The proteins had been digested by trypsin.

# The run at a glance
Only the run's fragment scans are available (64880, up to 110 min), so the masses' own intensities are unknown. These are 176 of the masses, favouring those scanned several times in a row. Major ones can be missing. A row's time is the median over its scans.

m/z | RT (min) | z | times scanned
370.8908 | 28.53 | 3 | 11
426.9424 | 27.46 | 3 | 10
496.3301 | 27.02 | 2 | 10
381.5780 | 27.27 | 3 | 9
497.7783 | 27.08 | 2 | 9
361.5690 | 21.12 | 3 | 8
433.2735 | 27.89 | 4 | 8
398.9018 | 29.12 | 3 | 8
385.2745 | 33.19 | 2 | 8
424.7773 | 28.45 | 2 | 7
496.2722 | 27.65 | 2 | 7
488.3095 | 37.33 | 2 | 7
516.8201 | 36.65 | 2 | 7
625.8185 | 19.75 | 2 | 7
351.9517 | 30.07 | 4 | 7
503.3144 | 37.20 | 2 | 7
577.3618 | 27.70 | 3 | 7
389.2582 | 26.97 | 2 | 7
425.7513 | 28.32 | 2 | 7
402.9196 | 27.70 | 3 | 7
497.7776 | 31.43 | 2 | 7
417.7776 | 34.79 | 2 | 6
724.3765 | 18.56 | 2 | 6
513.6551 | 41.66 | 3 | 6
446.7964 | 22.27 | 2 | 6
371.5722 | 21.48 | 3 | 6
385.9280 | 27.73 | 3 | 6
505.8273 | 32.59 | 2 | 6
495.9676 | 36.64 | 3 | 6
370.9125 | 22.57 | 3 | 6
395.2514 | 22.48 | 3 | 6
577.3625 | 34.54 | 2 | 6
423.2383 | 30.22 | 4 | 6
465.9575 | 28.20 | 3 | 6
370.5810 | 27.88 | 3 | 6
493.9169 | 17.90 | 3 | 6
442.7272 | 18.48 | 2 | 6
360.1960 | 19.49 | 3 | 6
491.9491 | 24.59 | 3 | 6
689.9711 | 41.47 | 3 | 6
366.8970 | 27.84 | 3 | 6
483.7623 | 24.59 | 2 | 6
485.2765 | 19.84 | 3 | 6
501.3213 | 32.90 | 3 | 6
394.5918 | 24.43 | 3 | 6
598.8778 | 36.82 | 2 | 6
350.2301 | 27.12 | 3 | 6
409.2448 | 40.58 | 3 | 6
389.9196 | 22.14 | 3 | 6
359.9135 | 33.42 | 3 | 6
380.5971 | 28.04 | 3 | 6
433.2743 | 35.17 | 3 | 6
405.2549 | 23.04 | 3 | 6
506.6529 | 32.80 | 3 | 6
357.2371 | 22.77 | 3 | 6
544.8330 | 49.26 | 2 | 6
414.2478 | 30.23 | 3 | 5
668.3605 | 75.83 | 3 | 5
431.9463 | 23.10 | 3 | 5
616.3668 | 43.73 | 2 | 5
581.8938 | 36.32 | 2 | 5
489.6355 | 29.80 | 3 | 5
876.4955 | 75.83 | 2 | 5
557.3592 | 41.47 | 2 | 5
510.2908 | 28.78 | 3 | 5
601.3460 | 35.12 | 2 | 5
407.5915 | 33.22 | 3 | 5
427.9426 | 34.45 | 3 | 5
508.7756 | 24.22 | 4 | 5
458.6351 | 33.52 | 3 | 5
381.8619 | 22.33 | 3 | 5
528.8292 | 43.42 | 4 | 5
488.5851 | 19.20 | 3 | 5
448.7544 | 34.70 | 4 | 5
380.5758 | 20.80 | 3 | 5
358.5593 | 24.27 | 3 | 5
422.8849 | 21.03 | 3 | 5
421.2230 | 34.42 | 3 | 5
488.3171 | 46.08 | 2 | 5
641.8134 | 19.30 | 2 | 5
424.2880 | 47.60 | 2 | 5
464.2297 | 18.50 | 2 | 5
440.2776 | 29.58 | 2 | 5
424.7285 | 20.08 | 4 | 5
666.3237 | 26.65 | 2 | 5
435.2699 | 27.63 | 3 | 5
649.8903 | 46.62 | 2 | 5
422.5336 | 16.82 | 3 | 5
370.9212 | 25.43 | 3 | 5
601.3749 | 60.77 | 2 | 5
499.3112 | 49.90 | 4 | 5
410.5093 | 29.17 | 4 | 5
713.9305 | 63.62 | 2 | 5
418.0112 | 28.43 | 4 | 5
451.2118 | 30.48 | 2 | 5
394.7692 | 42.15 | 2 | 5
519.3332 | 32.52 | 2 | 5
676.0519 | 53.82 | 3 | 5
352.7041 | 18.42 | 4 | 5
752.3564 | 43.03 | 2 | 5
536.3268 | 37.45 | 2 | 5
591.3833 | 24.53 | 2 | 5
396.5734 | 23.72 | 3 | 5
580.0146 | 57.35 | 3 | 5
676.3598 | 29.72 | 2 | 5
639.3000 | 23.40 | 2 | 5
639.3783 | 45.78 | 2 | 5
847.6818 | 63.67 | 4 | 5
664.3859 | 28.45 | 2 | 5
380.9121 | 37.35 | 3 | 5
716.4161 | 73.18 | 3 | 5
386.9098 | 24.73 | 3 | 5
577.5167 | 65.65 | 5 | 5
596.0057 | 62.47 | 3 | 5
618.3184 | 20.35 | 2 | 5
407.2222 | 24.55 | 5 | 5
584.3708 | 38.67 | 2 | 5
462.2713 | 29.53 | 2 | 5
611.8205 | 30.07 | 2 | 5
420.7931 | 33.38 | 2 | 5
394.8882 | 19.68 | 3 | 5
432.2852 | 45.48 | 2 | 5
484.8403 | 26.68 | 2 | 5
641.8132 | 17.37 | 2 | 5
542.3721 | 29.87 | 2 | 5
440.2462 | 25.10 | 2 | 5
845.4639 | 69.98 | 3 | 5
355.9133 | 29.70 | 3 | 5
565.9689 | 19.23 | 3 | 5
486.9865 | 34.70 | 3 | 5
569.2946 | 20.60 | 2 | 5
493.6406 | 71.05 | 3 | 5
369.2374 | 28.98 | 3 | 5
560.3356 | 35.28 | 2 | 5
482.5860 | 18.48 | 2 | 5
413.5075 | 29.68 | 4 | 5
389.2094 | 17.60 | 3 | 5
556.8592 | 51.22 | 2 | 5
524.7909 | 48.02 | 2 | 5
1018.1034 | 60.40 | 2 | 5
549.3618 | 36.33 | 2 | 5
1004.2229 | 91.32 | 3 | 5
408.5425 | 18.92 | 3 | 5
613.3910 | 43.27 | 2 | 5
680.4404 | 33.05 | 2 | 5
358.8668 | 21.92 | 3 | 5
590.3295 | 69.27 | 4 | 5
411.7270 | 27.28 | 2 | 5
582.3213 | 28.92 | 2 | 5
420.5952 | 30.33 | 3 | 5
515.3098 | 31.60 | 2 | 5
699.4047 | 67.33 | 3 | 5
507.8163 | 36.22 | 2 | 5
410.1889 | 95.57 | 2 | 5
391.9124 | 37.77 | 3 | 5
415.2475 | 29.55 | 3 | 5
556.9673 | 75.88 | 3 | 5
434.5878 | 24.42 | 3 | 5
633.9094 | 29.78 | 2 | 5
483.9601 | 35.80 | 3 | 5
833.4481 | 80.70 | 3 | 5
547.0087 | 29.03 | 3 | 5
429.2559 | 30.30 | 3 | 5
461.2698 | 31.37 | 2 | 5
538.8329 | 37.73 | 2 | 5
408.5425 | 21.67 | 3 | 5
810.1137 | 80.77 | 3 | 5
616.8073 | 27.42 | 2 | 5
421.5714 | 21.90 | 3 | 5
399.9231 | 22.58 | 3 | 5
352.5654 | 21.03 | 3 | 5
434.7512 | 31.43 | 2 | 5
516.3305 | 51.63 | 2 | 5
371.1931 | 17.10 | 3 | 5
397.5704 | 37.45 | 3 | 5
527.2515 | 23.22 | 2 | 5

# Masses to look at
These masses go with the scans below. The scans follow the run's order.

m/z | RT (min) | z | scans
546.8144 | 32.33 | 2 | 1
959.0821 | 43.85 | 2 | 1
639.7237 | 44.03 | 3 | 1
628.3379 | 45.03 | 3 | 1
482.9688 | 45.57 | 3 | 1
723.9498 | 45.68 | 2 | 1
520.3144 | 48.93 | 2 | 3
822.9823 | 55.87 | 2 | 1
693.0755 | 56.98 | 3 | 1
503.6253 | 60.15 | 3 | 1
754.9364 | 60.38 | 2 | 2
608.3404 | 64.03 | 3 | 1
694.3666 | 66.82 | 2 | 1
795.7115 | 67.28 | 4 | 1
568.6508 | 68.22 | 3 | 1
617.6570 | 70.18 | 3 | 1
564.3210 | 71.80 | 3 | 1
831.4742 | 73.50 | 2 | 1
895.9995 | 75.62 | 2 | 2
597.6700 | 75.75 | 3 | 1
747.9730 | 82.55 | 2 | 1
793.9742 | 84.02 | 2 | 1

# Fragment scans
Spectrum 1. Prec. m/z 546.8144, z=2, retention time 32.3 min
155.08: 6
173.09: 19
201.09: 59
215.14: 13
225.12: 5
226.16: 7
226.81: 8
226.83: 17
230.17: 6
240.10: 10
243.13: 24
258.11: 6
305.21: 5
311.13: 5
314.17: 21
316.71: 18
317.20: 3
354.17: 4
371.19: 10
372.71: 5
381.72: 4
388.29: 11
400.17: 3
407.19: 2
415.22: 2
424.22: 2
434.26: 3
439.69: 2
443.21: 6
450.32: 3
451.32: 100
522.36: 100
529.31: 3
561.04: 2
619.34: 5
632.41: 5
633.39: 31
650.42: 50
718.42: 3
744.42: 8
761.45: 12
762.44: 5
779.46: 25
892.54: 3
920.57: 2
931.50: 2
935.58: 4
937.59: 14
Assignment: AELEQAK(tmtpro), 0.98
Peak assignments: y1 (451.32); y2 (522.36); b2 (201.09); y3 (650.42); y3-NH3 (633.39); y4 (779.46); int EL (243.13); b3 (314.17); a2 (173.09); int EL-CO (215.14); y4-H2O (761.45); int EQ-H2O (240.10); int LEQ (371.19); int EQ (258.11); b4 (443.21); intact tag (305.21); int EL-H2O (225.12); y3-H2O (632.41); y4-NH3 (762.44); y4-NH3++ (381.72); y5 (892.54); a4 (415.22)

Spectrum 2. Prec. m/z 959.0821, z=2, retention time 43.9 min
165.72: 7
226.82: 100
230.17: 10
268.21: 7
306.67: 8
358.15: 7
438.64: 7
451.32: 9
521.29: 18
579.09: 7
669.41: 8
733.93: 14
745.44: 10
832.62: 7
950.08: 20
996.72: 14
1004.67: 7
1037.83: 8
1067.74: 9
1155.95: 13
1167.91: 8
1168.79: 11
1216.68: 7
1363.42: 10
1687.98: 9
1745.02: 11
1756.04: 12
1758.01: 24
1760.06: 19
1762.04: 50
Assignment: (tmtpro)-TDNNTALK(tmtpro)K(tmtpro), 0.99
Peak assignments: p-H2O++ (950.08); b2 (521.29); y3 (996.72); b8++ (733.93); y5 (1168.79); y4 (1067.74); y1 (451.32)

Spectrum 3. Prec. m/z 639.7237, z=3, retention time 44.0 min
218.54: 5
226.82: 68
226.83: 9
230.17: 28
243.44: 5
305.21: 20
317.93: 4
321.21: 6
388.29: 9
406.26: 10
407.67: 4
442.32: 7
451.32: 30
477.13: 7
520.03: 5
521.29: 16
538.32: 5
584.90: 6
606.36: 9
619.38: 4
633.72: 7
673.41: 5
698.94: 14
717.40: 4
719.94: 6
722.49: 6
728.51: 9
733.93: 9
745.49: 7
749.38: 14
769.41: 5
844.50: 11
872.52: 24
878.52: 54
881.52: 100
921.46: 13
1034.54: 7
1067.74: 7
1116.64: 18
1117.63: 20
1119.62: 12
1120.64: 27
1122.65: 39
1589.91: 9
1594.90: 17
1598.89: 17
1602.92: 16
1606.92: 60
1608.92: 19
The same neutral mass as scan 2, at another charge and at about the same time. Shared peaks include scan 2's b2, b8++, y1 and y4.
Assignment: (tmtpro)-TDNNTALK(tmtpro)K(tmtpro), 0.99
Peak assignments: y1 (451.32); intact tag (305.21); b2 (521.29); b4 (749.38); y7++ (698.94); b6 (921.46); b1 (406.26); b8++ (733.93); y2++ (442.32); p-H2O+++ (633.72); b7 (1034.54); y4 (1067.74); y5++ (584.90)

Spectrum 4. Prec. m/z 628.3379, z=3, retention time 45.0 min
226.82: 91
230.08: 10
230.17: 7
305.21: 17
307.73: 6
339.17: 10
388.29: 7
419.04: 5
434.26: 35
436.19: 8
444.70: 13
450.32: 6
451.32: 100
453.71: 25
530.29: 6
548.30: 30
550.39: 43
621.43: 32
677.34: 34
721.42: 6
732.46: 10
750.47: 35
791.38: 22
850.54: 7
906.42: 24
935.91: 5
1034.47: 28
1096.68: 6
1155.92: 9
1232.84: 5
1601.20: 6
Assignment: (tmtpro)-ENENDQVEAVK(tmtpro), 0.99
Peak assignments: y1 (451.32); y2 (550.39); y4 (750.47); b1 (434.26); b3 (677.34); y3 (621.43); b2 (548.30); b6 (1034.47); b5 (906.42); b4 (791.38); intact tag (305.21); int ND (230.08); y4-H2O (732.46); b2-H2O (530.29)

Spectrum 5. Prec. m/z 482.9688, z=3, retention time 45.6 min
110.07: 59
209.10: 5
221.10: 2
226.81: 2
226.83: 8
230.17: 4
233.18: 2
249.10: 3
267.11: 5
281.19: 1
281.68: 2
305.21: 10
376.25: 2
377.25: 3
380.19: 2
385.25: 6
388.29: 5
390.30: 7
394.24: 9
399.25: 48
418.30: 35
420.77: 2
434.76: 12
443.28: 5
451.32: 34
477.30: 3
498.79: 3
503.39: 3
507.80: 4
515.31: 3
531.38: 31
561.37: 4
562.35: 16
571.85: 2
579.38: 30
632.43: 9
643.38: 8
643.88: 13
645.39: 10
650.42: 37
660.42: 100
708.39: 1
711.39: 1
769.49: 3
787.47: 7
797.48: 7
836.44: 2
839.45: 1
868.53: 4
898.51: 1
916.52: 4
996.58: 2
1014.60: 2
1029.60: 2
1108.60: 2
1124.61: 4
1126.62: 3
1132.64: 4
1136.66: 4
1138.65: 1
Assignment: (tmtpro)-LIEHAQK(tmtpro), 0.99
Peak assignments: b3 (660.42); imm H (110.07); b4++ (399.25); y3 (650.42); b1 (418.30); y1 (451.32); b2 (531.38); y2 (579.38); y2-NH3 (562.35); b5++ (434.76); intact tag (305.21); a3 (632.43); y4++ (394.24); y4 (787.47); b4 (797.48); a1 (390.30); int EH (267.11); int HA (209.10); y2-H2O (561.37); b5 (868.53); y5 (916.52); p-NH3+++ (477.30); a4 (769.49); b6++ (498.79); y6++ (515.31); a2 (503.39); int EH-H2O (249.10); int IEH (380.19); y2-NH3++ (281.68); b6 (996.58); y6 (1029.60); y5-H2O (898.51)

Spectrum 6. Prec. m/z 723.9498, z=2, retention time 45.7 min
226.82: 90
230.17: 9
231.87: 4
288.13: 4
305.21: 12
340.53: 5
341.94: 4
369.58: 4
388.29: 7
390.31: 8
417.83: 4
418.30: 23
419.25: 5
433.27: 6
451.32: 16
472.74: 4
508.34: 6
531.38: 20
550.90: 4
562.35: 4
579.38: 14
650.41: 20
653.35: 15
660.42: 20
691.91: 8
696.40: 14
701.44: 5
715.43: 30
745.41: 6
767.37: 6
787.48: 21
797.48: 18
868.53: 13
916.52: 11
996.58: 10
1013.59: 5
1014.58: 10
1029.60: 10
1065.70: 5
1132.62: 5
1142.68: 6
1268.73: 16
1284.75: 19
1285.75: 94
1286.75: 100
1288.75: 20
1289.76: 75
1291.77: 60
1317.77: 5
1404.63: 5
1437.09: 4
Same neutral mass as scan 5, at another charge and at about the same time. Shared peaks include that scan's b5, b6, y1, y2, y3, y4, y5 and y6.
Assignment: (tmtpro)-LIEHAQK(tmtpro), 0.99
Peak assignments: p-NH3++ (715.43); b1 (418.30); y4 (787.48); b3 (660.42); y3 (650.41); b2 (531.38); b4 (797.48); y1 (451.32); y2 (579.38); b5 (868.53); intact tag (305.21); y5 (916.52); b6 (996.58); y6 (1029.60); a1 (390.31); y2-NH3 (562.35)

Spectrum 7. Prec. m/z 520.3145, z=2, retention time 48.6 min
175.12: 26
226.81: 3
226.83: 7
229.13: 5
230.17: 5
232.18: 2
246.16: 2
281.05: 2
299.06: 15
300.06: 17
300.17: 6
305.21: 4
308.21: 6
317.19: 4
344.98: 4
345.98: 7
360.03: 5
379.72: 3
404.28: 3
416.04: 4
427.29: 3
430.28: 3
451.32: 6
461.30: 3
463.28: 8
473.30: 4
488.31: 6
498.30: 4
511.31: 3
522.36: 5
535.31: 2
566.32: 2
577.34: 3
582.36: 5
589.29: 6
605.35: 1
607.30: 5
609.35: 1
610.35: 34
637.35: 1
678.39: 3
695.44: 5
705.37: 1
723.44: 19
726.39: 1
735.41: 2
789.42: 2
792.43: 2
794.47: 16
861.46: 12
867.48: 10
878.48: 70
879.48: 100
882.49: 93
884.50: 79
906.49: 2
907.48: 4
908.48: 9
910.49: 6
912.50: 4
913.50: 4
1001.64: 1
Assignment: (tmtpro)-GTFIAAR, 0.95
Peak assignments: b3 (610.35); y1 (175.12); b4 (723.44); b5 (794.47); b2 (463.28); y3-NH3 (300.17); y2-NH3 (229.13); a4 (695.44); a3 (582.36); y3 (317.19); intact tag (305.21); y5 (577.34); p-H2O++ (511.31); y6 (678.39); y4 (430.28); y2 (246.16)

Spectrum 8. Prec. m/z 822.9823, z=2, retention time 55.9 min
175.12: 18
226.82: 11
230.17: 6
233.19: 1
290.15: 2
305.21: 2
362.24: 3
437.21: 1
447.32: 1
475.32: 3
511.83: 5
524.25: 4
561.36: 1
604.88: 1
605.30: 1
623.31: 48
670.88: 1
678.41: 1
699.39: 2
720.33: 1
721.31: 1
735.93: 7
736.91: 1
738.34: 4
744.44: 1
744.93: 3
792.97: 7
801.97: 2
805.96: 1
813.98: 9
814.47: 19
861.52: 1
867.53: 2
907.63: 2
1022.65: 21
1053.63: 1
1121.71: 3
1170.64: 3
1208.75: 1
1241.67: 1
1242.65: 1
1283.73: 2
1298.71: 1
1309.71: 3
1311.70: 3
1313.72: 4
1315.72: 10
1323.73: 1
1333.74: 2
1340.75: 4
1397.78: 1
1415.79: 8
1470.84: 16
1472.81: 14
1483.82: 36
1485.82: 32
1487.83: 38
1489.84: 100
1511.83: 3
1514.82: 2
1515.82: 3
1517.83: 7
Assignment: (tmtpro)-GIK(tmtpro)DVSFDR, 0.99
Peak assignments: y5 (623.31); b4 (1022.65); p-NH3++ (814.47); y1 (175.12); b8 (1470.84); p-H2O++ (813.98); b8++ (735.93); b4++ (511.83); y6 (738.34); y4 (524.25); b1 (362.24); b2 (475.32); b5 (1121.71); y7 (1170.64); b3 (907.63); intact tag (305.21); y2 (290.15); y8 (1283.73); a2 (447.32); y3 (437.21); y6-H2O (720.33); b7++ (678.41); y6-NH3 (721.31); b5++ (561.36); y5-H2O (605.30); b6 (1208.75); b6++ (604.88)

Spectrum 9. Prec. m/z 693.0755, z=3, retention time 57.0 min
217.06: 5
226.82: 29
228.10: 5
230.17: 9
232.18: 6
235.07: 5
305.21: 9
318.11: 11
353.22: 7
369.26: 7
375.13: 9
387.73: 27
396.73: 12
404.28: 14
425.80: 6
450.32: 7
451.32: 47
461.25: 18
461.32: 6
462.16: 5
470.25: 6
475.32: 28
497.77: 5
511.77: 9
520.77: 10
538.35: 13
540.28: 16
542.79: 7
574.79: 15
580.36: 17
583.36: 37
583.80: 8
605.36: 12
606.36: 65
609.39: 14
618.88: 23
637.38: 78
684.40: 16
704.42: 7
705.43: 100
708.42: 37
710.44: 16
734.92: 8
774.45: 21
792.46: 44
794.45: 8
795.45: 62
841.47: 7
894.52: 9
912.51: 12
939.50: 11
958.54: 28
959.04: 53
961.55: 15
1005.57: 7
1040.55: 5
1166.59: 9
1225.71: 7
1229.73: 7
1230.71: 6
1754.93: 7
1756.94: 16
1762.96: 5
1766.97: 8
Assignment: (tmtpro)-K(tmtpro)LAEDAMTASK(tmtpro), 0.99
Peak assignments: y1 (451.32); b5++ (583.36); b6++ (618.88); y4 (710.44); b7++ (684.40); y3 (609.39); y2 (538.35); y6 (912.51); intact tag (305.21); b8++ (734.92); b1++ (369.26); y5 (841.47); b2++ (425.80); b3++ (461.32)
Probable second peptide in the scan: (tmtpro)-VAMVSM(ox)TGSVSAGEK(tmtpro), charge 3, m/z 693.38; its peaks: b2 (475.32); y2 (580.36); b3 (606.36); y3 (637.38); b4 (705.43); y4 (708.42); b5 (792.46); y5 (795.45); y6 (894.52); b6 (939.50); b7 (1040.55)

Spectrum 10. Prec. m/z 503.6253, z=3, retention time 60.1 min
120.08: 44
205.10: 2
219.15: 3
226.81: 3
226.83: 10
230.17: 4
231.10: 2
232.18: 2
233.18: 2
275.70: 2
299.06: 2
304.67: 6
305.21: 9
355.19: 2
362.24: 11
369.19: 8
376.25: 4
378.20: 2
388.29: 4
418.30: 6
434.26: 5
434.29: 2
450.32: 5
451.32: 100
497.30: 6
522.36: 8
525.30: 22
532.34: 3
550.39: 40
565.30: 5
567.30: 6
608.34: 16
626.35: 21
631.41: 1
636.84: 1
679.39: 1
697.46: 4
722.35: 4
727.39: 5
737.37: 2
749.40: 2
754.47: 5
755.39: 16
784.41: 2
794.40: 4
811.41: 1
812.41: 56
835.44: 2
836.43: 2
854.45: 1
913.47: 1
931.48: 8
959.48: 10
Assignment: (tmtpro)-GYTEGFVK(tmtpro), 0.99
Peak assignments: y1 (451.32); b5 (812.41); imm F (120.08); y2 (550.39); b2 (525.30); b3 (626.35); b4 (755.39); b3-H2O (608.34); b1 (362.24); b6 (959.48); intact tag (305.21); a6 (931.48); a2 (497.30); y4 (754.47); a4 (727.39); b5-H2O (794.40); y3 (697.46); y2++ (275.70); int GF (205.10); a5 (784.41); b4-H2O (737.37); int TE (231.10); y1-NH3 (434.29)

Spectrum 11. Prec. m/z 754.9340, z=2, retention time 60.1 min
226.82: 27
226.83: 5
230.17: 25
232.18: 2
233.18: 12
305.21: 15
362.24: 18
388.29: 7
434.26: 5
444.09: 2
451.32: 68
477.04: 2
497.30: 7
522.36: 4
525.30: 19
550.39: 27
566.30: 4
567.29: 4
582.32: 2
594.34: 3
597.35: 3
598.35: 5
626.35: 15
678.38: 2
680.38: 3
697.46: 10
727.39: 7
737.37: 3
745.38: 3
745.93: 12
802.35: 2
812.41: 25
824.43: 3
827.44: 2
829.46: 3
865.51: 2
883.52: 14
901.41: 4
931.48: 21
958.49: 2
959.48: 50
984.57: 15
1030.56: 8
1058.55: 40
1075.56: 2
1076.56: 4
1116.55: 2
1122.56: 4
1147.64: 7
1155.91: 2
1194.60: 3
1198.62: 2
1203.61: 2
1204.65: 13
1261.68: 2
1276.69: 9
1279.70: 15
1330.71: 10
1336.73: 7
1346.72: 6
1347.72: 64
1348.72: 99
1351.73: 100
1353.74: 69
Same neutral mass as scan 10, at another charge and at about the same time. Recurring here: that scan's b1, b2, b3, b5, b6, y1, y2 and y3.
Assignment: (tmtpro)-GYTEGFVK(tmtpro), 0.99
Peak assignments: y1 (451.32); b6 (959.48); b7 (1058.55); y2 (550.39); b5 (812.41); a6 (931.48); b2 (525.30); b1 (362.24); y6 (984.57); intact tag (305.21); b3 (626.35); y5 (883.52); p-H2O++ (745.93); y3 (697.46); a7 (1030.56); y7 (1147.64); a2 (497.30); a3 (598.35); b4-H2O (737.37); y5-H2O (865.51)

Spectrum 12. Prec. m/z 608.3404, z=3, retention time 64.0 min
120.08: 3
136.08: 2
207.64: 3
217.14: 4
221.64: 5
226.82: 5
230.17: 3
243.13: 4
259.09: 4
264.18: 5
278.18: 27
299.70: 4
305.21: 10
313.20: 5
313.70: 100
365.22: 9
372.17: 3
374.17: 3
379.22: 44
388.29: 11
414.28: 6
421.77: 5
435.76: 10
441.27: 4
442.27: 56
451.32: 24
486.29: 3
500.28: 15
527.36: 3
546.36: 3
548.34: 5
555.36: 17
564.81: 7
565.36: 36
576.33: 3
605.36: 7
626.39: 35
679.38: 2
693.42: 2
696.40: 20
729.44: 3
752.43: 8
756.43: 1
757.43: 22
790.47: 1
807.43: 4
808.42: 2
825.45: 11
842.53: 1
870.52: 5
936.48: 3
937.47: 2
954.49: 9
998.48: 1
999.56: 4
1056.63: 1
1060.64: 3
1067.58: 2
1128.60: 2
Assignment: not identified

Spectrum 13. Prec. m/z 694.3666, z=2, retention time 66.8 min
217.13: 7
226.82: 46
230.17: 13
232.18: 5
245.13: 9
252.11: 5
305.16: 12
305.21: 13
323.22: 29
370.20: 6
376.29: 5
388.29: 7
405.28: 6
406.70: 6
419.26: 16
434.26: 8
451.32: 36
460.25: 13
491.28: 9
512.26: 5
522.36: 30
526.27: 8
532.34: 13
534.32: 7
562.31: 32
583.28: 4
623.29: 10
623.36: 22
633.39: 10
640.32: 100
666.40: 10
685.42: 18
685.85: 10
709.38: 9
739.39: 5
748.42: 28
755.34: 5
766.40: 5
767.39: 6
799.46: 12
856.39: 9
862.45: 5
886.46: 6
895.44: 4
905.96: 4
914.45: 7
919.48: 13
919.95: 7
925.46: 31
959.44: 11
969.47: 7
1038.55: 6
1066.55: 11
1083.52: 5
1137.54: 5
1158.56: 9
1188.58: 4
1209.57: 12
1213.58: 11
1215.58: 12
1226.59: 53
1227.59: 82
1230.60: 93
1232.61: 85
Assignment: (tmtpro)-NLTDNGFFR, 0.99
Peak assignments: y5 (640.32); b4 (748.42); b1 (419.26); b6 (919.48); intact tag (305.21); b2 (532.34); y2-NH3 (305.16); b7 (1066.55); y5-NH3 (623.29); b3 (633.39); p-NH3++ (685.85); y7 (856.39); y4 (526.27); y8 (969.47); a7 (1038.55); b5 (862.45); y6 (755.34)

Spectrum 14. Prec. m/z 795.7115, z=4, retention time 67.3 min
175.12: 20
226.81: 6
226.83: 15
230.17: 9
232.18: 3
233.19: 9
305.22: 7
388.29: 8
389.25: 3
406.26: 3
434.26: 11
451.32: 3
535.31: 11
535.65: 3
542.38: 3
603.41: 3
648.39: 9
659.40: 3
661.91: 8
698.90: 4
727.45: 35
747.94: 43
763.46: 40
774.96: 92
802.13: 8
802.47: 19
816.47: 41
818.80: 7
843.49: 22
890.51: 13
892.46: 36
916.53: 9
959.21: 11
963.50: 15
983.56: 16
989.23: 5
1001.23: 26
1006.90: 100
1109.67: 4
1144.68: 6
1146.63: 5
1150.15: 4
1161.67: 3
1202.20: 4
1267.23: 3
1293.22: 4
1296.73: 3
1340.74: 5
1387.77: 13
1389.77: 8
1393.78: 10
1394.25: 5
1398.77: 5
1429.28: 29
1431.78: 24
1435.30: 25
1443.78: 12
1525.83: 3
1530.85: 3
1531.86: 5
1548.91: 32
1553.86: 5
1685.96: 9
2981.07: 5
Assignment: (tmtpro)-ETLEDAVK(tmtpro)HPEK(tmtpro)YPQLTIR, 0.99
Peak assignments: y10++ (774.96); b8++ (747.94); b9++ (816.47); y14+++ (763.46); b5 (892.46); y6 (727.45); y10 (1548.91); y11++ (843.49); y1 (175.12); b6 (963.50); y7 (890.51); b16-NH3++ (1387.77); b1 (434.26); b2 (535.31); b3 (648.39); y11 (1685.96); y8++ (661.91); y14++ (1144.68); y15++ (1202.20); y3 (389.25); int AVK(tmtpro) (603.41); a1 (406.26); int PEK(tmtpro) (659.40)

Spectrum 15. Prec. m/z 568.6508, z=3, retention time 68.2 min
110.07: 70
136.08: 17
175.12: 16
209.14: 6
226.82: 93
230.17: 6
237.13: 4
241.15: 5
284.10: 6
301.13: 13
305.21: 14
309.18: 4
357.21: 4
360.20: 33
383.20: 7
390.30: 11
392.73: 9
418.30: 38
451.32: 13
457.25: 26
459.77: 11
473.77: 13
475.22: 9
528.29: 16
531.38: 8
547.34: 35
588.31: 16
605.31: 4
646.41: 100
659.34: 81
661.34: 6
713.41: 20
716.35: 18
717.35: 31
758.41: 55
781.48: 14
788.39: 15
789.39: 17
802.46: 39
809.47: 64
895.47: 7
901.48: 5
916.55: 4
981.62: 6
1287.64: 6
Assignment: (tmtpro)-ILDYHVALDNAR, 0.99
Peak assignments: b3 (646.41); y6 (659.34); imm H (110.07); b4 (809.47); y7 (758.41); b1 (418.30); y3 (360.20); imm Y (136.08); y1 (175.12); y5 (588.31); intact tag (305.21); a4 (781.48); b5++ (473.77); int YH (301.13); a1 (390.30); y4 (475.22); b2 (531.38); y8 (895.47); int HV-CO (209.14); int HV (237.13)

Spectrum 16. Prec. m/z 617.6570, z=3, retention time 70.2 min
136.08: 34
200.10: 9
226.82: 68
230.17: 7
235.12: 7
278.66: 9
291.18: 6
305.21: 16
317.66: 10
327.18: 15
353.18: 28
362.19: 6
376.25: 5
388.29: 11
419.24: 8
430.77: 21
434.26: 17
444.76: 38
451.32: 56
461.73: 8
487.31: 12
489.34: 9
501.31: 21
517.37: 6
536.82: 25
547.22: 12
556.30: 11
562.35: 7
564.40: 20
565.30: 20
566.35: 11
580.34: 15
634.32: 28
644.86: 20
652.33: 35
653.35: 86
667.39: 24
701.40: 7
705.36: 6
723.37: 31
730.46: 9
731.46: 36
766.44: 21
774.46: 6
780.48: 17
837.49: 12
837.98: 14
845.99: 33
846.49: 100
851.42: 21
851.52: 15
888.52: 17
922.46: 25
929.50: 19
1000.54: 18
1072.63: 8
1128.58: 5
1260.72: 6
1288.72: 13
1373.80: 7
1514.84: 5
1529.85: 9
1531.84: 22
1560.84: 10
Assignment: (tmtpro)-EMSAQAYLPHMLR, 0.99
Peak assignments: y5 (653.35); b3 (652.33); imm Y (136.08); b4 (723.37); b3-H2O (634.32); b6 (922.46); b5 (851.42); y6 (766.44); b2 (565.30); y7 (929.50); y8 (1000.54); b1 (434.26); intact tag (305.21); y5++ (327.18); y4 (556.30); y4++ (278.66); y3 (419.24); b4-H2O (705.36)

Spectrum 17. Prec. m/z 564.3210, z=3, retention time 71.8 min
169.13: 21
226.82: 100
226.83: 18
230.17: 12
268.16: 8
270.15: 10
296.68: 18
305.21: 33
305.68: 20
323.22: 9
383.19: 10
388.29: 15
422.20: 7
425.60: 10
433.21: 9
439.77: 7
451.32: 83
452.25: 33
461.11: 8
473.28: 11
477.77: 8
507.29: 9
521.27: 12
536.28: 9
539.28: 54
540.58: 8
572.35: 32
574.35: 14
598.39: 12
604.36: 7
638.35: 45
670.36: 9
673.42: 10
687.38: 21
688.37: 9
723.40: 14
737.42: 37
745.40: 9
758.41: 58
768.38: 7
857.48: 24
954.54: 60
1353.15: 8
Assignment: (tmtpro)-M(ox)SVVPVADVLQGR, 0.99
Peak assignments: y9 (954.54); y7 (758.41); b2 (539.28); b3 (638.35); b4 (737.42); b1 (452.25); intact tag (305.21); y5 (572.35); y8 (857.48); y6 (687.38); b3-CH4SO (574.35); b2-H2O (521.27); y4 (473.28); b4-CH4SO (673.42); int PVAD (383.19); int PVA (268.16); y9++ (477.77)

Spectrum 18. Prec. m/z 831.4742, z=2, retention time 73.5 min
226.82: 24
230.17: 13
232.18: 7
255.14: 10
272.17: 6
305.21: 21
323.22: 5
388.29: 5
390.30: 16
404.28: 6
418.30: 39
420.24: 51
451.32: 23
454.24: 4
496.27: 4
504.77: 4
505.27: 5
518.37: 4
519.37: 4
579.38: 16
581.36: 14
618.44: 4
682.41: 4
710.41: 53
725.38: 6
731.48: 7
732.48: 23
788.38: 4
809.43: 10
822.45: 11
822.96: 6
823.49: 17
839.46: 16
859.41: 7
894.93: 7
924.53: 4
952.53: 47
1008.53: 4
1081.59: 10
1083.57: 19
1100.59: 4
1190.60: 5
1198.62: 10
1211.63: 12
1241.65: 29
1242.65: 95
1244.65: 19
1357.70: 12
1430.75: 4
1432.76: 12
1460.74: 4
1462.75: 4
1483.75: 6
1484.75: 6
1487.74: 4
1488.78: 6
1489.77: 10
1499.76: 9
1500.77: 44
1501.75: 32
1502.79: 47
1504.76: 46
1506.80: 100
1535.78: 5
Assignment: (tmtpro)-LYELEMQK(tmtpro), 0.99
Peak assignments: b3 (710.41); b5 (952.53); b1 (418.30); y1 (451.32); intact tag (305.21); y7 (1244.65); b6 (1083.57); b4 (823.49); a1 (390.30); y2 (579.38); y4 (839.46); b2 (581.36); b7 (1211.63); y6 (1081.59); p-NH3++ (822.96); a3 (682.41); a5 (924.53)

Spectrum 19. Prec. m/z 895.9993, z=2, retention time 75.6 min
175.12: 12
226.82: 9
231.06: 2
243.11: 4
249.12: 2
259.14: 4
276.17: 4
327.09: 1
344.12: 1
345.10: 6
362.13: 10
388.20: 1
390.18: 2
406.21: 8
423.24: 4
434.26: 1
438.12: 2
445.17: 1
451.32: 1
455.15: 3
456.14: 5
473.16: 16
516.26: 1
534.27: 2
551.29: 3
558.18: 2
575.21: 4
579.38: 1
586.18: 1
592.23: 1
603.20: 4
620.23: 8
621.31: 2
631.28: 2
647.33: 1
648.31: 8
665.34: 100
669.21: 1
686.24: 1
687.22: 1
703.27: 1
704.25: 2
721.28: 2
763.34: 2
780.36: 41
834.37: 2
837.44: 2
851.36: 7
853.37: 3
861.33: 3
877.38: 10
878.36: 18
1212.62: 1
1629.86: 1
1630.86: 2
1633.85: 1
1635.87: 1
Assignment: (tmtpro)-EFGAQLFDQK(tmtpro), 0.90
Peak assignments: b5 (837.44); b1 (434.26); y2 (579.38); b8 (1212.62); y1 (451.32)

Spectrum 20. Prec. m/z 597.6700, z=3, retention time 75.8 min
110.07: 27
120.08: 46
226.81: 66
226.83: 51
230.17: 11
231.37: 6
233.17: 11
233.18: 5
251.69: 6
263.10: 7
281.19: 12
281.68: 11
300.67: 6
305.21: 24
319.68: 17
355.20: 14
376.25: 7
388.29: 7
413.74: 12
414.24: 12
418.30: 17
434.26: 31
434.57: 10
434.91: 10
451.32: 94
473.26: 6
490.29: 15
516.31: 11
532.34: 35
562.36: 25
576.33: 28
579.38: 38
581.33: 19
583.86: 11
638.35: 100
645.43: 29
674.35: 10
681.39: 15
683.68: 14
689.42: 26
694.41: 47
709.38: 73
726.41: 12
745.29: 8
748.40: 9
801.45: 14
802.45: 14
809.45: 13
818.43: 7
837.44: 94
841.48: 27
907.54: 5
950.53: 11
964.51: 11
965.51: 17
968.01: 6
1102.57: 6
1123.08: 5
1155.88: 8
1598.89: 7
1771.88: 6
The same neutral mass as scan 19, at another charge and at about the same time. Shared peaks include that scan's b1, b5, y1 and y2.
Assignment: (tmtpro)-EFGAQLFDQK(tmtpro), 0.99
Peak assignments: b3 (638.35); y1 (451.32); b5 (837.44); b4 (709.38); y3 (694.41); imm F (120.08); y2 (579.38); b1 (434.26); y4 (841.48); y2-NH3 (562.36); intact tag (305.21); b2 (581.33); a4 (681.39); a5 (809.45); b6 (950.53); y2-NH3++ (281.68); int FD (263.10)

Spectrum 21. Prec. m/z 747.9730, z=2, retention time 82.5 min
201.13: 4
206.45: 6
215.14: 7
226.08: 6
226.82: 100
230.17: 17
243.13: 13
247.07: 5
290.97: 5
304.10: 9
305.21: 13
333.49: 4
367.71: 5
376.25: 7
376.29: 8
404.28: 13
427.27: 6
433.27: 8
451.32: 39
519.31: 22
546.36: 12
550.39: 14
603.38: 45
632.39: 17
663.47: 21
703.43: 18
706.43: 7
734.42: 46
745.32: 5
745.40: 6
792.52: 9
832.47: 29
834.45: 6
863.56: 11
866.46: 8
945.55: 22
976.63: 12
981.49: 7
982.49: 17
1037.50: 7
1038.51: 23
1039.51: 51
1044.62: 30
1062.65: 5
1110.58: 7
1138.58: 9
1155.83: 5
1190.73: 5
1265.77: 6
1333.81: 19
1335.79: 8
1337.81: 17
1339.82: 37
Assignment: (tmtpro)-VDLAQ(deam)LVK(tmtpro), 0.99
Peak assignments: y1 (451.32); b7 (1044.62); b5 (832.47); b2 (519.31); b6 (945.55); y3 (663.47); b4 (703.43); b3 (632.39); y2 (550.39); intact tag (305.21); b1 (404.28); y6 (976.63); y5 (863.56); y4 (792.52); a1 (376.29)

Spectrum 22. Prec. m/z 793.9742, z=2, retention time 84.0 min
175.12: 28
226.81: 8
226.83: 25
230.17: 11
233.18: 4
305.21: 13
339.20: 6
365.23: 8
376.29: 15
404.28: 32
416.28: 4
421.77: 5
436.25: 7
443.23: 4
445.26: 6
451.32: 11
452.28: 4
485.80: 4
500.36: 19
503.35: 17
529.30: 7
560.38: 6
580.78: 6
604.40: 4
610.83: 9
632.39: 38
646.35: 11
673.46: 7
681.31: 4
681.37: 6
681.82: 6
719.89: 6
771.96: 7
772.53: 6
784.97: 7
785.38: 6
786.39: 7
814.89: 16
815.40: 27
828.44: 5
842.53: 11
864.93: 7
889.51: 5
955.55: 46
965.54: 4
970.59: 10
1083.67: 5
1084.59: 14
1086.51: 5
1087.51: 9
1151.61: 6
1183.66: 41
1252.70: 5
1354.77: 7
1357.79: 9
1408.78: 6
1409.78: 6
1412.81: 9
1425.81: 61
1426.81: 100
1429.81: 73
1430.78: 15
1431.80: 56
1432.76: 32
Assignment: (tmtpro)-VVEPIQLLTDR, 0.99
Peak assignments: y8 (955.55); y10 (1183.66); b3 (632.39); b1 (404.28); y1 (175.12); b2 (503.35); a1 (376.29); y9 (1084.59); intact tag (305.21); b5 (842.53); b6 (970.59); p-H2O++ (784.97); int PIQ (339.20); b7 (1083.67); a3 (604.40); int PIQL (452.28)

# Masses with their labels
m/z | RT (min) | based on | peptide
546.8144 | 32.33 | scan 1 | AELEQAK(tmtpro)
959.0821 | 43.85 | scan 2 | (tmtpro)-TDNNTALK(tmtpro)K(tmtpro)
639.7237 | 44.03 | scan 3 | (tmtpro)-TDNNTALK(tmtpro)K(tmtpro)
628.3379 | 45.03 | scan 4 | (tmtpro)-ENENDQVEAVK(tmtpro)
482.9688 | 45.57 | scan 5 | (tmtpro)-LIEHAQK(tmtpro)
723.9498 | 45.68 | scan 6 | (tmtpro)-LIEHAQK(tmtpro)
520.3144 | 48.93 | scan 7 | (tmtpro)-GTFIAAR
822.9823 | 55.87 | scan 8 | (tmtpro)-GIK(tmtpro)DVSFDR
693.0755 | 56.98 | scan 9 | (tmtpro)-K(tmtpro)LAEDAMTASK(tmtpro)
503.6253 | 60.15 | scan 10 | (tmtpro)-GYTEGFVK(tmtpro)
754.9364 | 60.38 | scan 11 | (tmtpro)-GYTEGFVK(tmtpro)
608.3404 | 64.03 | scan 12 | unassigned
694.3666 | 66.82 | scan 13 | (tmtpro)-NLTDNGFFR
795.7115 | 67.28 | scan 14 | (tmtpro)-ETLEDAVK(tmtpro)HPEK(tmtpro)YPQLTIR
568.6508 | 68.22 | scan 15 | (tmtpro)-ILDYHVALDNAR
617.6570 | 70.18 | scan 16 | (tmtpro)-EMSAQAYLPHMLR
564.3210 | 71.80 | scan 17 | (tmtpro)-M(ox)SVVPVADVLQGR
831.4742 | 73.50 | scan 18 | (tmtpro)-LYELEMQK(tmtpro)
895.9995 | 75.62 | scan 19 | (tmtpro)-EFGAQLFDQK(tmtpro)
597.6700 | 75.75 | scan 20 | (tmtpro)-EFGAQLFDQK(tmtpro)
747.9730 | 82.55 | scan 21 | (tmtpro)-VDLAQ(deam)LVK(tmtpro)
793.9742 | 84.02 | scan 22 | (tmtpro)-VVEPIQLLTDR